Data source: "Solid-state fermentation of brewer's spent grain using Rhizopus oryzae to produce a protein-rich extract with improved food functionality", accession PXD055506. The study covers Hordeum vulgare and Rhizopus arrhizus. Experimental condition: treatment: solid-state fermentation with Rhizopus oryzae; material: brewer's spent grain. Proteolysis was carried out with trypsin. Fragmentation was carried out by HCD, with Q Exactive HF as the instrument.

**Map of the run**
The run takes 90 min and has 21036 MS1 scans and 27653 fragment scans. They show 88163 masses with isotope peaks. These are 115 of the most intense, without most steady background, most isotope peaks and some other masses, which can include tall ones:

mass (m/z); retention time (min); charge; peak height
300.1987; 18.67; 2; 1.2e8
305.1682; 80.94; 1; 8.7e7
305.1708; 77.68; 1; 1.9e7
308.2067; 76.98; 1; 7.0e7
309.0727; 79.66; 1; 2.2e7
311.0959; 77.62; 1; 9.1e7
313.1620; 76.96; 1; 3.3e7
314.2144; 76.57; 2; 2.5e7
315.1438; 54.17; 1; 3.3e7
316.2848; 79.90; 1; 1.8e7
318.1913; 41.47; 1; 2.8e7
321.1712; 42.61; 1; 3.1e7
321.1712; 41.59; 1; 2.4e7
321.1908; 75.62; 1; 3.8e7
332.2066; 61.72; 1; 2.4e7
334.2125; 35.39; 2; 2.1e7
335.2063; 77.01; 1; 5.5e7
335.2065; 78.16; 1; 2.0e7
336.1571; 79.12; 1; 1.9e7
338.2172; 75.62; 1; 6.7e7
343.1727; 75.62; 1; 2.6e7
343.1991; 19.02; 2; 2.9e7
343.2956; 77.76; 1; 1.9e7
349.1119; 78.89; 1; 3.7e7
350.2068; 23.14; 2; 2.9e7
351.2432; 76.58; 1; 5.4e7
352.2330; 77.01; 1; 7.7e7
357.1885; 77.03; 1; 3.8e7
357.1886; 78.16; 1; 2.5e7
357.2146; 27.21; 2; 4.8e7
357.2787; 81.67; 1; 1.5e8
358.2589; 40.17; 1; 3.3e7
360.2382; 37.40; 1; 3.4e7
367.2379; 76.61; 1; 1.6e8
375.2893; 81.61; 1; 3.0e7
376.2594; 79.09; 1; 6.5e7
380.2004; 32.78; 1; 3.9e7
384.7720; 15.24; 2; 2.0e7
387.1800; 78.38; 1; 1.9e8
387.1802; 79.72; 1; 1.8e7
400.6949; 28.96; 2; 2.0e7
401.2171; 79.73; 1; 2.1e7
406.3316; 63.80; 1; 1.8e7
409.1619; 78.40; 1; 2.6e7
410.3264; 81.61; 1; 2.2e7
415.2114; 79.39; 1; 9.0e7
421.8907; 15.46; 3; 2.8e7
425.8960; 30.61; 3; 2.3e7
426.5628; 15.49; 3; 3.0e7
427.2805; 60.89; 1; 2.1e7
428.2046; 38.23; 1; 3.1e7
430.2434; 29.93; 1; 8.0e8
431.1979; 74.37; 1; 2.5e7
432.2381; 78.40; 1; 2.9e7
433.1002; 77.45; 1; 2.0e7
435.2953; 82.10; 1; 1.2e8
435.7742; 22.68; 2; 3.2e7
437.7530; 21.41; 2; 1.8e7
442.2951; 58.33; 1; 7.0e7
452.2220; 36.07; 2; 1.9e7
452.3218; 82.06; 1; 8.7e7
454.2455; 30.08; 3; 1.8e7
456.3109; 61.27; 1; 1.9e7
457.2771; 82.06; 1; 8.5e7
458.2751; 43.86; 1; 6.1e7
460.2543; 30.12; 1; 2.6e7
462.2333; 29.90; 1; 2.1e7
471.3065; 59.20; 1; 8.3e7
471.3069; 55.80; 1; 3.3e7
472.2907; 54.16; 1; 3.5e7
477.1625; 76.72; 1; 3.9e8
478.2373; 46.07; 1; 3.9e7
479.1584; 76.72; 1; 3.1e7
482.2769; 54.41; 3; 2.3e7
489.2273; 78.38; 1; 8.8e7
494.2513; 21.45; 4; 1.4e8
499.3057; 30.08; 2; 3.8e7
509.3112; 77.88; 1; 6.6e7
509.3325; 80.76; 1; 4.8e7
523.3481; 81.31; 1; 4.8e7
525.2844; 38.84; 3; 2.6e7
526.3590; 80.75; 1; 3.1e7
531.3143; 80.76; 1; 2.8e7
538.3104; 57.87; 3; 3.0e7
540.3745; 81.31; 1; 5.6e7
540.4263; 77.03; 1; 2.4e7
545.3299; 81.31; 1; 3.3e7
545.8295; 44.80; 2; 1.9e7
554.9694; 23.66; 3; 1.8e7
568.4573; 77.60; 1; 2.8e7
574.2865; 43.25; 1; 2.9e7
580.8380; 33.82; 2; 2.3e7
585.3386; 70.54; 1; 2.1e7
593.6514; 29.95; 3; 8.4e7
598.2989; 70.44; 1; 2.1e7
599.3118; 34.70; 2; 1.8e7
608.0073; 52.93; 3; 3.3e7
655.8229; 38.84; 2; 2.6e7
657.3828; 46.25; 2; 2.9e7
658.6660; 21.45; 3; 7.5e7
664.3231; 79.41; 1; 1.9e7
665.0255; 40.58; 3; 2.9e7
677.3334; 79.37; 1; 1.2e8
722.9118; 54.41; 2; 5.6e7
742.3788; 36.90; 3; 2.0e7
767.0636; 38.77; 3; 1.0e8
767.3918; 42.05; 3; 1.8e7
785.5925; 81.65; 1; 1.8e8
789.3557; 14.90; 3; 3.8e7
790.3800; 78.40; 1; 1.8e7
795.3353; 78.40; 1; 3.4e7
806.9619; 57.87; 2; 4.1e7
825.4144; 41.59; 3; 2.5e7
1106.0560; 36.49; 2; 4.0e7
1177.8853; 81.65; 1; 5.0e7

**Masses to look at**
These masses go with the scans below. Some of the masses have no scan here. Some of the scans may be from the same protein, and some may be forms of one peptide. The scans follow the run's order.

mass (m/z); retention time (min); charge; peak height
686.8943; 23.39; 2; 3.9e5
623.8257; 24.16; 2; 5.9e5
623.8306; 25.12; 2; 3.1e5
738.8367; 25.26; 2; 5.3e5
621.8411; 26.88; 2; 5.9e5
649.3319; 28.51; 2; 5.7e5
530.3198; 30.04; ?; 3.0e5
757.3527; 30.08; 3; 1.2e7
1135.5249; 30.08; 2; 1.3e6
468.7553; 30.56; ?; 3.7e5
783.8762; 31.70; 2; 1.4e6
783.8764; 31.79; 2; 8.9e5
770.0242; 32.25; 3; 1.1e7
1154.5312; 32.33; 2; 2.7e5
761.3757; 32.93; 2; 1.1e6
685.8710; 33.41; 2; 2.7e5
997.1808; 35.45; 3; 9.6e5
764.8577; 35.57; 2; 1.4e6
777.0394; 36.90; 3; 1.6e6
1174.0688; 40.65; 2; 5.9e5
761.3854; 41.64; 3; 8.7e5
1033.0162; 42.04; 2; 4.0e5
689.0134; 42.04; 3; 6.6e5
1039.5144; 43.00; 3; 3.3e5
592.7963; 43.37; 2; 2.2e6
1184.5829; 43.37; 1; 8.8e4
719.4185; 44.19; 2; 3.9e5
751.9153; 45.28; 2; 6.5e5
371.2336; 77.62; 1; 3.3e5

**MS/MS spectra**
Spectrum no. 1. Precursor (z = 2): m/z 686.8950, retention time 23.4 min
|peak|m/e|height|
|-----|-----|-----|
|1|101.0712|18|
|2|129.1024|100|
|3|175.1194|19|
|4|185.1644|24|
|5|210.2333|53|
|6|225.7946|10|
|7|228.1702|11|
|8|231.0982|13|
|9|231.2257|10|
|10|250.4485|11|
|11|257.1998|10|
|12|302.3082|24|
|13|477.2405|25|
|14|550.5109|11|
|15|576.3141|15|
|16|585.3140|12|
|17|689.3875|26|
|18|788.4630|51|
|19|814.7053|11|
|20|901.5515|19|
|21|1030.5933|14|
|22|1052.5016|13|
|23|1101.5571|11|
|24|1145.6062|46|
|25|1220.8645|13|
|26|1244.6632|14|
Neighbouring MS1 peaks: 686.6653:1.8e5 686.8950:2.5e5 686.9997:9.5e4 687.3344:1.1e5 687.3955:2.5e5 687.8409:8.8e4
Interpreted peaks:
- 175.12: y1
- 228.17: b2
- 477.24: y5
- 576.31: y6
- 585.31: b5
- 689.39: y7
- 788.46: y8
- 901.55: y9
- 1030.59: y10
- 1145.61: y11
- 1244.66: y12
Proposed sequence: KVDEIVLVGGSTR
Certainty: 99%

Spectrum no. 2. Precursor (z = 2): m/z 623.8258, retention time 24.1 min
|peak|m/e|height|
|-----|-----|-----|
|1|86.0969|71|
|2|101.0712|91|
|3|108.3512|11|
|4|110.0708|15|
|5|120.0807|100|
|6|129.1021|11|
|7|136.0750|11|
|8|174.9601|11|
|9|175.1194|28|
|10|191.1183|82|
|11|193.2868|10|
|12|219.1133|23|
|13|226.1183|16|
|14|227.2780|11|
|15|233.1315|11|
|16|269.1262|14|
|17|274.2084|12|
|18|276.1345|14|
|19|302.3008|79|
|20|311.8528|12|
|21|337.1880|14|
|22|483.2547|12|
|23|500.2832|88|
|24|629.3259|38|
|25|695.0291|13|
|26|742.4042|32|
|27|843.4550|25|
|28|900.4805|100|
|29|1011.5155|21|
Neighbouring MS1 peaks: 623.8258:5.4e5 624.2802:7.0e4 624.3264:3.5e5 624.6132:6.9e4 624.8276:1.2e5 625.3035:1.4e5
Interpreted peaks:
- 86.10: imm L/I
- 101.07: imm Q
- 120.08: imm F
- 175.12: y1
- 191.12: a2
- 219.11: b2
- 276.13: FQ internal
- 483.25: y4-NH3
- 500.28: y4
- 629.33: y5
- 742.40: y6
- 843.46: y7
- 900.48: y8
- 1011.52: y9-NH3
Proposed sequence: AFQGTIEPVER
Certainty: 99%

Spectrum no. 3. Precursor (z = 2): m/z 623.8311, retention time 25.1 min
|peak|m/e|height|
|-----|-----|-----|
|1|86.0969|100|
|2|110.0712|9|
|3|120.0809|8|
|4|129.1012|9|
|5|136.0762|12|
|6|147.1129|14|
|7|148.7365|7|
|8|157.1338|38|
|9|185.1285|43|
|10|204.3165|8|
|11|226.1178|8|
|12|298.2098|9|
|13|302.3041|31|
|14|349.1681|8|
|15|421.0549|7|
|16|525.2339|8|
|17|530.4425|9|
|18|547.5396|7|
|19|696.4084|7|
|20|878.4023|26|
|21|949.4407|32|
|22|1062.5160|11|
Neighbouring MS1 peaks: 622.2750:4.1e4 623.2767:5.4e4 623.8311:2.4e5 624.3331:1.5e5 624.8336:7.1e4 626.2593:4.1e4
Interpreted peaks:
- 86.10: imm L/I
- 129.10: y1-H2O
- 147.11: y1
- 157.13: a2
- 185.13: b2
- 298.21: b3
- 349.17: y3
- 878.40: y8
- 949.44: y9
- 1062.52: y10
Proposed sequence: ALIASEAIESDK
Certainty: 90%

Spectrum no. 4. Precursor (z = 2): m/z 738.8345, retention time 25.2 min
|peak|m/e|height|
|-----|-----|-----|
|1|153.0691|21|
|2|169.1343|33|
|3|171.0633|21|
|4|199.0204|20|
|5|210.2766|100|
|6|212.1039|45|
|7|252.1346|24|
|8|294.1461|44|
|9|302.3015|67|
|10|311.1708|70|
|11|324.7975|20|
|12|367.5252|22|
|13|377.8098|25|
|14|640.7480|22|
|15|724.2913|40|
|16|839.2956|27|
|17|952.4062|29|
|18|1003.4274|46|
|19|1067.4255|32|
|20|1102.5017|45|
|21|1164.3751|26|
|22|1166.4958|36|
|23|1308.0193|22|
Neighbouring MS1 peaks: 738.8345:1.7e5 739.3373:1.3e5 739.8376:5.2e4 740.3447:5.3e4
Interpreted peaks:
- 212.10: b2
- 294.15: b3-NH3
- 311.17: b3
- 724.29: y6
- 952.41: y8
- 1003.43: y9-CH4SO
- 1067.43: y9
- 1102.50: y10-CH4SO
- 1166.50: y10
Proposed sequence: NPVVDLDGDEM[Oxidation]TR
Certainty: 90%

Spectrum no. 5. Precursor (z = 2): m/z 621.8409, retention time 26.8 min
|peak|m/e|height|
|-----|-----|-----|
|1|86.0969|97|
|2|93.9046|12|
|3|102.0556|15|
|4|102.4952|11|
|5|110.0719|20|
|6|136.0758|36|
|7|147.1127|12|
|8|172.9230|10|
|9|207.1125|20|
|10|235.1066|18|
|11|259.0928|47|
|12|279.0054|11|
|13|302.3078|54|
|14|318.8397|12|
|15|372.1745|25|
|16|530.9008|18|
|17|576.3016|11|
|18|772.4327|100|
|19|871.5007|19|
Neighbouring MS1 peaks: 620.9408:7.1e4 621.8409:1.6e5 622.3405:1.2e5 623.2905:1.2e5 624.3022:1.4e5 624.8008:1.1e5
Interpreted peaks:
- 86.10: imm L/I
- 102.06: a1
- 259.09: b2
- 372.17: b3
- 772.43: y8
- 871.50: y9
Proposed sequence: EEIVPVTVSGGR
Certainty: 90%

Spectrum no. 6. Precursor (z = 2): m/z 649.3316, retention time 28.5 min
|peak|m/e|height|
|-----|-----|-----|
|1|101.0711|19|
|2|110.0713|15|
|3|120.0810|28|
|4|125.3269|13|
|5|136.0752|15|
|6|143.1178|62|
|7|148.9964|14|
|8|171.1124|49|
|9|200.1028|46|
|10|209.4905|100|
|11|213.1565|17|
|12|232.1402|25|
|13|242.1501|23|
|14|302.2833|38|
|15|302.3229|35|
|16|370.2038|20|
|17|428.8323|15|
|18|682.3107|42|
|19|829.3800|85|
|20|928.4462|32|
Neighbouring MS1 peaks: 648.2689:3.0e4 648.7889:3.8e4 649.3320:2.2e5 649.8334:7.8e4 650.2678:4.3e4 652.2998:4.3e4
Interpreted peaks:
- 101.07: imm Q
- 120.08: imm F
- 136.08: imm Y
- 143.12: a2
- 171.11: b2
- 200.10: AQ internal
- 232.14: y2
- 242.15: b3
- 370.20: b4
- 682.31: y6
- 829.38: y7
- 928.45: y8
Proposed sequence: AVAQVFTGYEGR
Certainty: 99%

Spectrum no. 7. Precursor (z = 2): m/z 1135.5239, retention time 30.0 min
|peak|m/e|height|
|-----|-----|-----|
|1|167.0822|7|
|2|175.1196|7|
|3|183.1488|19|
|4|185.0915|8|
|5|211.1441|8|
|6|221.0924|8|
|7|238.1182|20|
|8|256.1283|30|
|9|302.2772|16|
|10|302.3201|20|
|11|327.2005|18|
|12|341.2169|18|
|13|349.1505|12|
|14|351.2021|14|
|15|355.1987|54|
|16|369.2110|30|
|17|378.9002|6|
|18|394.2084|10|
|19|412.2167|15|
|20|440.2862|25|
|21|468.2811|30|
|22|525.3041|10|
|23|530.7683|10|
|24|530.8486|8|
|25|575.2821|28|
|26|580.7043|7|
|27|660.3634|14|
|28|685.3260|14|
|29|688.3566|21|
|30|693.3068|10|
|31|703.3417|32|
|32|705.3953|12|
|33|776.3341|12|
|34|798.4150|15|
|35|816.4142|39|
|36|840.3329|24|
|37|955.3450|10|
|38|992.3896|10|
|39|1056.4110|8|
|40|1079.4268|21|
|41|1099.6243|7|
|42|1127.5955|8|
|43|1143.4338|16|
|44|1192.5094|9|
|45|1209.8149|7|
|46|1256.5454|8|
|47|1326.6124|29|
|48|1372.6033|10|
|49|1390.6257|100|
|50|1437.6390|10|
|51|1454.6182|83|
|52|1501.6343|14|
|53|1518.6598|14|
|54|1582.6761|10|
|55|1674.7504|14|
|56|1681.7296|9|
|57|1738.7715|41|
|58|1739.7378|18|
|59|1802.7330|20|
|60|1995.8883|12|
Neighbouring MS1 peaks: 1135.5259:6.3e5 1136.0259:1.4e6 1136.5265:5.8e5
Interpreted peaks:
- 175.12: y1
- 183.15: a2
- 211.14: b2
- 238.12: PSA-H2O internal
- 256.13: PSA internal
- 341.22: a4
- 349.15: GYQ internal
- 351.20: b4-H2O
- 355.20: PSAV internal
- 369.21: b4
- 412.22: PSAVG internal
- 440.29: a5
- 468.28: b5
- 525.30: b6
- 575.28: PSAVGY internal
- 688.36: b7
- 693.31: y6
- 776.33: y7-CH4SO
- 798.42: b8-H2O
- 816.41: b8
- 840.33: y7
- 955.35: y8
- 1056.41: y9
- 1127.60: b11
- 1143.43: y10
- 1256.55: y11
- 1390.63: y13-CH4SO
- 1454.62: y13
- 1582.68: y14
- 1674.75: b17-NH3
- 1738.77: y16-CH4SO
- 1802.73: y16
- 1995.89: y19-CH4SO
Proposed sequence: IPSAVGYQPTLSTDM[Oxidation]GGM[Oxidation]QER
Certainty: 99%

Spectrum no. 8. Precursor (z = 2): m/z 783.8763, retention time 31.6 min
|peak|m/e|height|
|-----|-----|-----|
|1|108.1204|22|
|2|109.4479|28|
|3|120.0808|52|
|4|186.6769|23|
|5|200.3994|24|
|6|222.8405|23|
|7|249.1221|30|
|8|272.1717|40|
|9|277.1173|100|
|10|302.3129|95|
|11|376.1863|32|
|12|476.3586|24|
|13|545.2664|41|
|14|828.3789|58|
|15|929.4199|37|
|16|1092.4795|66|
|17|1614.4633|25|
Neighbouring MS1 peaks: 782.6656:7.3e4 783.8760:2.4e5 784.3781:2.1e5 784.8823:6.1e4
Interpreted peaks:
- 120.08: imm F
- 249.12: a2
- 272.17: y2
- 277.12: b2
- 376.19: b3
- 545.27: y5
- 828.38: y8
- 929.42: y9
- 1092.48: y10
Proposed sequence: FEVVYTPADGSEPR
Certainty: 99%

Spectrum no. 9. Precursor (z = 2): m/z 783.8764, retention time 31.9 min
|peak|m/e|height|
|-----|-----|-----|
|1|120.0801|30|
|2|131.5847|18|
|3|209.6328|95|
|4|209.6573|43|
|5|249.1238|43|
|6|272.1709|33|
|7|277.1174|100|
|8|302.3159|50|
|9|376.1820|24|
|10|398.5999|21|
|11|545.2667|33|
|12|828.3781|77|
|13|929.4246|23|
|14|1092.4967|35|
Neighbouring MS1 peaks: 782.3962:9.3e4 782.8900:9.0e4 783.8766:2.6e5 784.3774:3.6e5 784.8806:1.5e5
Same precursor as scan 8 and at about the same time. The peaks in common include that scan's b2, b3, y2, y5, y8, y9 and y10.
Interpreted peaks:
- 120.08: imm F
- 249.12: a2
- 272.17: y2
- 277.12: b2
- 376.18: b3
- 545.27: y5
- 828.38: y8
- 929.42: y9
- 1092.50: y10
Proposed sequence: FEVVYTPADGSEPR
Certainty: 99%

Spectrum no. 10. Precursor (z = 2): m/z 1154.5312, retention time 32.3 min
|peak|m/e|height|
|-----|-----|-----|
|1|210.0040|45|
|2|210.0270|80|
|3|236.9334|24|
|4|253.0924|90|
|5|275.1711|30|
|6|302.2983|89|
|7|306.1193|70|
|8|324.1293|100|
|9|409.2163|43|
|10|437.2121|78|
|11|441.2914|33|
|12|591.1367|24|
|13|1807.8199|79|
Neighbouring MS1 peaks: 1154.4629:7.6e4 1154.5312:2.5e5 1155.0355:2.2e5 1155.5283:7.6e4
Interpreted peaks:
- 253.09: b2
- 275.17: y2
- 306.12: b3-H2O
- 324.13: b3
- 409.22: a4
- 437.21: b4
Proposed sequence: HDALPETAFYM[Oxidation]QGDINDVQK
Certainty: 60%
Alternatives: other (confidence 40%)

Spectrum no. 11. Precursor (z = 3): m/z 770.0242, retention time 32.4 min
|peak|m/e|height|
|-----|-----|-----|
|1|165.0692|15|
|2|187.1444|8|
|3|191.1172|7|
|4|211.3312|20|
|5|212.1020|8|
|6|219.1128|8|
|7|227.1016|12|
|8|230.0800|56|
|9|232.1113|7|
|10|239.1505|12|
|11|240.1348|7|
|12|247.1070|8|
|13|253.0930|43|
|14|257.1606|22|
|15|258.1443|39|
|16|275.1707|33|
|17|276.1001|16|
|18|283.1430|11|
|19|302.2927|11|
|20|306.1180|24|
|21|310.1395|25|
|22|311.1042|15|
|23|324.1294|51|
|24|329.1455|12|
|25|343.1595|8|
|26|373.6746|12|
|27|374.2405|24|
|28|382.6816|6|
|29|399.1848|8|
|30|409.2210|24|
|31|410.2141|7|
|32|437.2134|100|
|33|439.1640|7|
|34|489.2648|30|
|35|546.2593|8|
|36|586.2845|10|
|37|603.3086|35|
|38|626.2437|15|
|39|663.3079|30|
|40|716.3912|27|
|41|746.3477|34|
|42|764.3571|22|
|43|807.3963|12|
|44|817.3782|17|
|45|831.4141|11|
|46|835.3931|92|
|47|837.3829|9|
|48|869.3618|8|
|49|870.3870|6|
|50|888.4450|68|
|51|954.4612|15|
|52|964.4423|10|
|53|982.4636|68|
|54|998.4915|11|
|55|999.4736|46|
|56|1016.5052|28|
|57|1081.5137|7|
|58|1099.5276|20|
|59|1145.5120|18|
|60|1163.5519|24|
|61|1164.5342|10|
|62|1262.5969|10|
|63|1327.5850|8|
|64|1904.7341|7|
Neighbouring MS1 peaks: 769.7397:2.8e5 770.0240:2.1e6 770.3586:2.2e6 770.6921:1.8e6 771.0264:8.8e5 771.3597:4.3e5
Interpreted peaks:
- 219.11: b4^2+
- 227.10: PE internal
- 253.09: b2
- 257.16: y2-H2O
- 258.14: y2-NH3
- 275.17: y2
- 276.10: M[Oxidation]Q internal
- 306.12: b3-H2O
- 311.10: YM[Oxidation] internal
- 324.13: b3
- 329.15: NDV internal
- 343.16: DIN internal
- 373.67: b7-H2O^2+
- 374.24: y3
- 382.68: b7^2+
- 399.18: PETA internal
- 409.22: a4
- 437.21: b4
- 439.16: YM[Oxidation]Q internal
- 489.26: y4
- 586.28: y5-NH3
- 603.31: y5
- 663.31: b6
- 716.39: y6
- 746.35: b7-H2O
- 764.36: b7
- 807.40: a8
- 817.38: b8-H2O
- 831.41: y7
- 835.39: b8
- 888.45: y8
- 954.46: a9
- 964.44: b9-H2O
- 982.46: b9
- 998.49: y9-H2O
- 999.47: y9-NH3
- 1016.51: y9
- 1145.51: b10
- 1262.60: y11-CH4SO
Proposed sequence: HDALPETAFYM[Oxidation]QGDINDVQK
Certainty: 99%

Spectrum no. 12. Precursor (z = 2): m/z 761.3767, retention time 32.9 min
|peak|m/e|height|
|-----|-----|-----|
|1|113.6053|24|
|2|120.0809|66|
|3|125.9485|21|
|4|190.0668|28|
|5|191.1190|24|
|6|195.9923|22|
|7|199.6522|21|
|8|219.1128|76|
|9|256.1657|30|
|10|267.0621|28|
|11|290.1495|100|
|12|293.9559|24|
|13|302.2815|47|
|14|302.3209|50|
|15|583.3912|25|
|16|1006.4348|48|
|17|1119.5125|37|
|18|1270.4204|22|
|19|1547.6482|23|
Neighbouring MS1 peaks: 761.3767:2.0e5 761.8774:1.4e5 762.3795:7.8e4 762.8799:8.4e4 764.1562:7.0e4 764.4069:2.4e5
Interpreted peaks:
- 120.08: imm F
- 191.12: a2
- 219.11: b2
- 256.17: AAL internal
- 290.15: b3
- 1006.43: y9
- 1119.51: y10
Proposed sequence: FAALLGDENTEVDK
Certainty: 90%

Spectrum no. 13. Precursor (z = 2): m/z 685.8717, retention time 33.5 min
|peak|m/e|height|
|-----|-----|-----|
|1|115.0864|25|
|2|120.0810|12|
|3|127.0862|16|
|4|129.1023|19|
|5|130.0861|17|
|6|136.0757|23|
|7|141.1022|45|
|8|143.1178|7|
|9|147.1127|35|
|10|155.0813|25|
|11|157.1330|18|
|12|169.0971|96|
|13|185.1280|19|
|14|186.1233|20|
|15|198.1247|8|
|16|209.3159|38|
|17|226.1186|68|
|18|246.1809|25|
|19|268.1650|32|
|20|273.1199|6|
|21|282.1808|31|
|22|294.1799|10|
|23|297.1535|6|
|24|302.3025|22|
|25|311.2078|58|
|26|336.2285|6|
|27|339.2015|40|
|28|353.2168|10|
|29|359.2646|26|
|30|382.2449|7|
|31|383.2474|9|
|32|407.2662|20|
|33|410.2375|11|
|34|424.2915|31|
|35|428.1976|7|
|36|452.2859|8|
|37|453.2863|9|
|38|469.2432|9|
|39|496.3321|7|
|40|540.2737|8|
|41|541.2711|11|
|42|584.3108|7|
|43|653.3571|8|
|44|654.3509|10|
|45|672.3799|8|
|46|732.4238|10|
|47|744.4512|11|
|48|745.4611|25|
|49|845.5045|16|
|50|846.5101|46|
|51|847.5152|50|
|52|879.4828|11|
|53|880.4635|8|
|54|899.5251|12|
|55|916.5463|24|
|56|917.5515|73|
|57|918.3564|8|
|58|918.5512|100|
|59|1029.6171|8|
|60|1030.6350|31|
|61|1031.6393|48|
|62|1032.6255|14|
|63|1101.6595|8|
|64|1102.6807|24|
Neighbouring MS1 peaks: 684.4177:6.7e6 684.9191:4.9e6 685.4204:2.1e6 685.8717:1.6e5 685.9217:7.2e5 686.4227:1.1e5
Interpreted peaks:
- 120.08: imm F
- 129.10: y1-H2O
- 130.09: y1-NH3
- 136.08: imm Y
- 147.11: y1
- 157.13: a2
- 185.13: b2
- 359.26: y3
- 732.42: y7
Proposed sequence: IASGYFTTGNVLK
Certainty: 90%

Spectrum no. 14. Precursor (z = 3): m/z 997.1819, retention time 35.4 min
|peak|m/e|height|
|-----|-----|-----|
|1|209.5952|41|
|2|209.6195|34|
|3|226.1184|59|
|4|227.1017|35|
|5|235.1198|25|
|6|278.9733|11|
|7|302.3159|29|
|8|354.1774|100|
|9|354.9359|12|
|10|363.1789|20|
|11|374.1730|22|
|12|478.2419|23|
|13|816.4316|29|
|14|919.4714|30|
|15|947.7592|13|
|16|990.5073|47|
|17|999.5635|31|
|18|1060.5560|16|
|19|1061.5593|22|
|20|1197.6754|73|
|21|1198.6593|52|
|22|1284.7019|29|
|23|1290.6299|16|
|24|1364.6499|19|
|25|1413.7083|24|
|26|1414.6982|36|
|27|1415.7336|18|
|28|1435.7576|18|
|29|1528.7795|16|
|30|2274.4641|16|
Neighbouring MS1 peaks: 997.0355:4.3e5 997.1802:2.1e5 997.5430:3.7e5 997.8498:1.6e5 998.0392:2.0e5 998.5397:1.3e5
Interpreted peaks:
- 374.17: PEF internal
- 919.47: b8
- 990.51: b9
- 999.56: y9
- 1197.68: y11
- 1284.70: y12
- 1413.71: b26-NH3^2+
Proposed sequence: SQRPIHAEAPEFVDQSPTPEILETGIK
Certainty: 60%
Alternatives: other (confidence 40%)

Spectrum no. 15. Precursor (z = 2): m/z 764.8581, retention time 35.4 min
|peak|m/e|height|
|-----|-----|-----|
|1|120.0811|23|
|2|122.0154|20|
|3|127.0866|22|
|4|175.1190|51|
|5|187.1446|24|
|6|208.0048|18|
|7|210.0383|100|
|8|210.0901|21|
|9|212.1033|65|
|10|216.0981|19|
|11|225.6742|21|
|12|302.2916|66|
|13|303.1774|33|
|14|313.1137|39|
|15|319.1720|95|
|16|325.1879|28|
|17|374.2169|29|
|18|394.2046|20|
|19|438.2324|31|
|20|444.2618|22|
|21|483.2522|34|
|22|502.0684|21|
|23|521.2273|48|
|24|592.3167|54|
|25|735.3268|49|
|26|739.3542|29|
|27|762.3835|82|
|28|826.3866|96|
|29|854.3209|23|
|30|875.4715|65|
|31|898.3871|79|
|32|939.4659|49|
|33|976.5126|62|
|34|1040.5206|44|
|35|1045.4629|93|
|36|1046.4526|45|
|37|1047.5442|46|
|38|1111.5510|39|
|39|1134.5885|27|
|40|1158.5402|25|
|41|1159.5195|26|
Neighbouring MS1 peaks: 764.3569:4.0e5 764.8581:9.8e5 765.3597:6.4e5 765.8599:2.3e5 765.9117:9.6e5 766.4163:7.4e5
Interpreted peaks:
- 120.08: imm F
- 175.12: y1
- 319.17: y3
- 325.19: PNL internal
- 483.25: b5
- 521.23: y5
- 735.33: y7
- 898.39: y8
- 1045.46: y9
- 1158.54: y10
Proposed sequence: TGPNLFYVDSDGSR with an M+1 precursor
Certainty: 99%

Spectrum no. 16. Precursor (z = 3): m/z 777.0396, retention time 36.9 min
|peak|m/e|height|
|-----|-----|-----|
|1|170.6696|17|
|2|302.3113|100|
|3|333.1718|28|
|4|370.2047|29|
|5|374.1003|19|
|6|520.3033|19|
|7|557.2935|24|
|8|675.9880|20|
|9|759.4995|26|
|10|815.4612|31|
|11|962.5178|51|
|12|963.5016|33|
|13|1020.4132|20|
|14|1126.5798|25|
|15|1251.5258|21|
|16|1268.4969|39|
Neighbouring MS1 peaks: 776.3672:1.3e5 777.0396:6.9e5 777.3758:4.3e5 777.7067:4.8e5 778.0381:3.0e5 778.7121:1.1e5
Interpreted peaks:
- 333.17: y3
- 557.29: y5-NH3
- 815.46: y7
- 962.52: y8
- 1020.41: b9-H2O
- 1268.50: b11
Proposed sequence: AM[Oxidation]TTEHYSTTEVFLQQIADK
Certainty: 60%
Alternatives: other (confidence 40%)

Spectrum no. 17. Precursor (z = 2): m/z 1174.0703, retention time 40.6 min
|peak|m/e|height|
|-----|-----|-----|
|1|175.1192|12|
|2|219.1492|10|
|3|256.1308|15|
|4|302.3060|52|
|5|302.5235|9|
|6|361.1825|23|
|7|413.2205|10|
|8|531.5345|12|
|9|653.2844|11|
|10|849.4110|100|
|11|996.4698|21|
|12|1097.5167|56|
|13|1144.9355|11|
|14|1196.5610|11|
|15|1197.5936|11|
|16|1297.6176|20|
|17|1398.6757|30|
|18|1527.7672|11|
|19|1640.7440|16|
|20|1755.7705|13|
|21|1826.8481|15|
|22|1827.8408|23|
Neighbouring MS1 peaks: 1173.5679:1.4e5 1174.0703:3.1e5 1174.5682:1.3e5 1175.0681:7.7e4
Interpreted peaks:
- 175.12: y1
- 219.15: a2
- 361.18: y3
- 653.28: y5
- 849.41: y7
- 996.47: y8
- 1097.52: y9
- 1297.62: y11
- 1398.68: y12
- 1826.85: y16
- 1827.84: y16 M+1
Proposed sequence: VFTTAADNQTTVTFPVYEGER with an M+1 precursor
Certainty: 90%

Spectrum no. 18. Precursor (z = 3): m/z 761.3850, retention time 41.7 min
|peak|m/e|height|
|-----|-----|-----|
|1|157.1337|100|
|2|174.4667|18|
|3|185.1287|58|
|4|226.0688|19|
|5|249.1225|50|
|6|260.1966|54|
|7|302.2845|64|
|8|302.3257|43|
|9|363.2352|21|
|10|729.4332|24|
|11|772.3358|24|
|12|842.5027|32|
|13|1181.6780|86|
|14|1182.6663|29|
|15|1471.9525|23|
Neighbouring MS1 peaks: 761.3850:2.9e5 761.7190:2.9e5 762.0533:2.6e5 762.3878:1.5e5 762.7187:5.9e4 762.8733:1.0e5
Interpreted peaks:
- 157.13: a2
- 185.13: b2
- 260.20: y2
- 729.43: y6
- 842.50: y7
- 1181.68: y10
Proposed sequence: ALFEDTGGM[Oxidation]YPELITRPDLK
Certainty: 90%

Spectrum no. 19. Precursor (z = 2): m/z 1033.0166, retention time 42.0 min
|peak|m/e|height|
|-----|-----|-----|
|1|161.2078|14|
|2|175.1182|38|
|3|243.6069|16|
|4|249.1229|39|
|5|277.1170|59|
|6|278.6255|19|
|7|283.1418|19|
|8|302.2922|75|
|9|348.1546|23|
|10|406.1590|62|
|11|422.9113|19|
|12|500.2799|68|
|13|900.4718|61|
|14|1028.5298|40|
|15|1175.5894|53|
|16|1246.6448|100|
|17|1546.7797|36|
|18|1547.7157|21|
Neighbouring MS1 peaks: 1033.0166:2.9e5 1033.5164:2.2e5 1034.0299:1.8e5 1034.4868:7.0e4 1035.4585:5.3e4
Compared with scan 2, this peptide measures about 818.38 Da heavier. The peaks in common include that scan's y1, y4 and y8.
Interpreted peaks:
- 175.12: y1
- 249.12: a2
- 277.12: b2
- 406.16: b3
- 500.28: y4
- 900.47: y8
- 1028.53: y9
- 1175.59: y10
- 1246.64: y11
- 1546.78: y14
Proposed sequence: FEEINSVAFQGTIEPVER
Certainty: 99%

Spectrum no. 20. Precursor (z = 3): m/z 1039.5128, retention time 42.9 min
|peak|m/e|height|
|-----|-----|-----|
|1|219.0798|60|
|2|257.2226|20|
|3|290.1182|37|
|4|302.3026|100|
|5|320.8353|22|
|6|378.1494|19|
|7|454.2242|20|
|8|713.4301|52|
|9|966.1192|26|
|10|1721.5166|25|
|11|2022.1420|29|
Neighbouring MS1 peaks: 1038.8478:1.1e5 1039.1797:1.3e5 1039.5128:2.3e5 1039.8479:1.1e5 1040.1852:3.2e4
Interpreted peaks:
- 219.08: b2
- 290.12: b3
- 713.43: y6
Proposed sequence: M[Oxidation]AALFDNEEIGSQTAHGADSNLLPVTLQR with an M+2 precursor
Certainty: 60%
Alternatives: other (confidence 40%)

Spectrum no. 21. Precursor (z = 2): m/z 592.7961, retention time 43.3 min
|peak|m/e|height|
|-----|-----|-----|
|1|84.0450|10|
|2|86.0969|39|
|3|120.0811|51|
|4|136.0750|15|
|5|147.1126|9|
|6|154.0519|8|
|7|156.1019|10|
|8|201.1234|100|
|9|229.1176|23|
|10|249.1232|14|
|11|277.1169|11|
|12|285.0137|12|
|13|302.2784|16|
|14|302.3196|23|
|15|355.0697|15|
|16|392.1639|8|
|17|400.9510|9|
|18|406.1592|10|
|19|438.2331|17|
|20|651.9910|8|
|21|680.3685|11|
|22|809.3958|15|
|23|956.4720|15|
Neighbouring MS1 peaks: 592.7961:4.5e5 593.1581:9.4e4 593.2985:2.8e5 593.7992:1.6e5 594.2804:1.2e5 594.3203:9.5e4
Interpreted peaks:
- 84.05: imm E-H2O
- 86.10: imm L/I
- 120.08: imm F
- 136.08: imm Y
- 147.11: y1
- 201.12: a2
- 229.12: b2
- 249.12: FE-CO internal
- 277.12: FE internal
- 406.16: FEE internal
- 438.23: y3
- 809.40: y6
- 956.47: y7
Proposed sequence: DIFEEIYQK
Certainty: 99%

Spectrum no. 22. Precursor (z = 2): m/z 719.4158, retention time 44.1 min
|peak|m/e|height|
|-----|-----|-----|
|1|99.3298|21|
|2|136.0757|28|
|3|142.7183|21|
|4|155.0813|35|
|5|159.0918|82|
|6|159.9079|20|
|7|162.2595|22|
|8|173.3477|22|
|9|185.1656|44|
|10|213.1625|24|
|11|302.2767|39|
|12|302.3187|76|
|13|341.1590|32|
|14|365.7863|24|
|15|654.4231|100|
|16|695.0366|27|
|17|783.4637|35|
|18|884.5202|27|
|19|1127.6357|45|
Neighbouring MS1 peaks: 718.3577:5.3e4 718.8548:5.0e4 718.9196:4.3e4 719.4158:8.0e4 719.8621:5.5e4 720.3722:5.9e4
Interpreted peaks:
- 155.08: PG internal
- 159.09: imm W
- 185.17: a2
- 213.16: b2
- 341.16: PGW internal
- 654.42: y6
- 783.46: y7
- 884.52: y8
- 1127.64: y10
Proposed sequence: IVPGWTEPIVIGR with an M+1 precursor
Certainty: 85%
Alternatives: other (confidence 15%)

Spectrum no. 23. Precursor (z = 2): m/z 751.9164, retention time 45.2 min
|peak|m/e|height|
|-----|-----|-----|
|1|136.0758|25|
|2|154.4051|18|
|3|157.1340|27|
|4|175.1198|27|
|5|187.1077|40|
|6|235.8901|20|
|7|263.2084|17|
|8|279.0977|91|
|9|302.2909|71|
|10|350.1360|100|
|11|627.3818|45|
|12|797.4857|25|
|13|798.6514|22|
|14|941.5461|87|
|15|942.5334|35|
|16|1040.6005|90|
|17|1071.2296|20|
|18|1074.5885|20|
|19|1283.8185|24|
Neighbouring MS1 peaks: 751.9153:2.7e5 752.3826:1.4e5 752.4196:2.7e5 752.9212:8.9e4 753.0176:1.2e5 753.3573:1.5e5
Interpreted peaks:
- 136.08: imm Y
- 175.12: y1
- 279.10: b2
- 350.14: b3
- 627.38: y5
- 797.49: y7
- 941.55: y9
- 1040.60: y10
Proposed sequence: YDAIVGSGIPILER
Certainty: 99%

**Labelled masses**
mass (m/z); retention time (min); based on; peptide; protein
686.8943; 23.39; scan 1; KVDEIVLVGGSTR; Heat shock protein sks2 (A0A9P6XJK6)
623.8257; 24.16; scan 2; AFQGTIEPVER; Heat shock protein sks2 (A0A9P6XJK6)
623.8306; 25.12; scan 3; ALIASEAIESDK; aspartyl aminopeptidase (A0A9P7BQU3)
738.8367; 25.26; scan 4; NPVVDLDGDEM[Oxidation]TR; Isocitrate dehydrogenase [NADP] (A0A9P7CB82)
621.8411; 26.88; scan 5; EEIVPVTVSGGR; acetyl-CoA C-acetyltransferase (A0A9P6X4F5)
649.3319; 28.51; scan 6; AVAQVFTGYEGR; ATP synthase subunit beta (A0A9P7CE34)
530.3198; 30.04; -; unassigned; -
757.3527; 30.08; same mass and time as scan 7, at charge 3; IPSAVGYQPTLSTDM[Oxidation]GGM[Oxidation]QER; ATP synthase subunit beta (A0A9P7CE34)
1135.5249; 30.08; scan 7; IPSAVGYQPTLSTDM[Oxidation]GGM[Oxidation]QER; ATP synthase subunit beta (A0A9P7CE34)
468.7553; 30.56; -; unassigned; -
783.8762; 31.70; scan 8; FEVVYTPADGSEPR; Isocitrate dehydrogenase [NADP] (A0A9P7CB82)
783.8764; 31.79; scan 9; FEVVYTPADGSEPR; Isocitrate dehydrogenase [NADP] (A0A9P7CB82)
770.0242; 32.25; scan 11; HDALPETAFYM[Oxidation]QGDINDVQK; ATP synthase subunit beta (A0A9P7CE34)
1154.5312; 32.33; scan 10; HDALPETAFYM[Oxidation]QGDINDVQK (uncertain); ATP synthase subunit beta (A0A9P7CE34), if the peptide is right
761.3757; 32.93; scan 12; FAALLGDENTEVDK; Hyaluronan/mRNA-binding protein domain-containing protein (A0A9P7CGU9)
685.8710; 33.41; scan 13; IASGYFTTGNVLK; GTP cyclohydrolase II (A0A9P6XDH9)
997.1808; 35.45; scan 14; SQRPIHAEAPEFVDQSPTPEILETGIK (uncertain); ATP synthase subunit beta (A0A9P7CE34), if the peptide is right
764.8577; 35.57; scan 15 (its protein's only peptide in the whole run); TGPNLFYVDSDGSR with an M+1 precursor; Proteasome subunit beta (A0A9P6XIA0) (rests on one peptide)
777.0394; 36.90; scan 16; AM[Oxidation]TTEHYSTTEVFLQQIADK (uncertain); Isocitrate dehydrogenase [NADP] (A0A9P7CB82), if the peptide is right
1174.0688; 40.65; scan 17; VFTTAADNQTTVTFPVYEGER with an M+1 precursor; Heat shock protein sks2 (A0A9P6XJK6)
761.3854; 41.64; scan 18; ALFEDTGGM[Oxidation]YPELITRPDLK; GTP cyclohydrolase II (A0A9P6XDH9)
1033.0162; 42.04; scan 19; FEEINSVAFQGTIEPVER; Heat shock protein sks2 (A0A9P6XJK6)
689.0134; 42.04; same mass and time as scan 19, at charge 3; FEEINSVAFQGTIEPVER; Heat shock protein sks2 (A0A9P6XJK6)
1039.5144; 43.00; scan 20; M[Oxidation]AALFDNEEIGSQTAHGADSNLLPVTLQR with an M+2 precursor (uncertain); aspartyl aminopeptidase (A0A9P7BQU3), if the peptide is right
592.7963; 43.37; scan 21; DIFEEIYQK; Isocitrate dehydrogenase [NADP] (A0A9P7CB82)
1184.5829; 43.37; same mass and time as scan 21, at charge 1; DIFEEIYQK; Isocitrate dehydrogenase [NADP] (A0A9P7CB82)
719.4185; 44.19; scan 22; IVPGWTEPIVIGR with an M+1 precursor; a variant or close relative of Isocitrate dehydrogenase [NADP] (A0A9P7CB82)
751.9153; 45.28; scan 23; YDAIVGSGIPILER; GTP cyclohydrolase II (A0A9P6XDH9)
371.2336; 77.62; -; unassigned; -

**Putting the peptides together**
- Scans 1, 2, 17 and 19: 4 peptides of Heat shock protein sks2 (G6F64_000741, A0A9P6XJK6). These scans cover residues 304-321, 332-344 and 430-450 of its 618 residues.
- Scans 4, 8, 9, 21 and 22: 4 peptides of Isocitrate dehydrogenase [NADP] (G6F51_005581, A0A9P7CB82) or of its close relatives. Scan 16 may belong here too.
- Scans 6, 7 and 11: 3 peptides of ATP synthase subunit beta (G6F51_003277, A0A9P7CE34). These scans cover residues 306-326, 450-461 and 480-499 of its 511 residues. Scans 10 and 14 may belong here too.
- Scans 13, 18 and 23: 3 peptides of GTP cyclohydrolase II (G6F51_002372, A0A9P6XDH9). These scans cover residues 257-276, 423-436 and 456-468 of its 485 residues.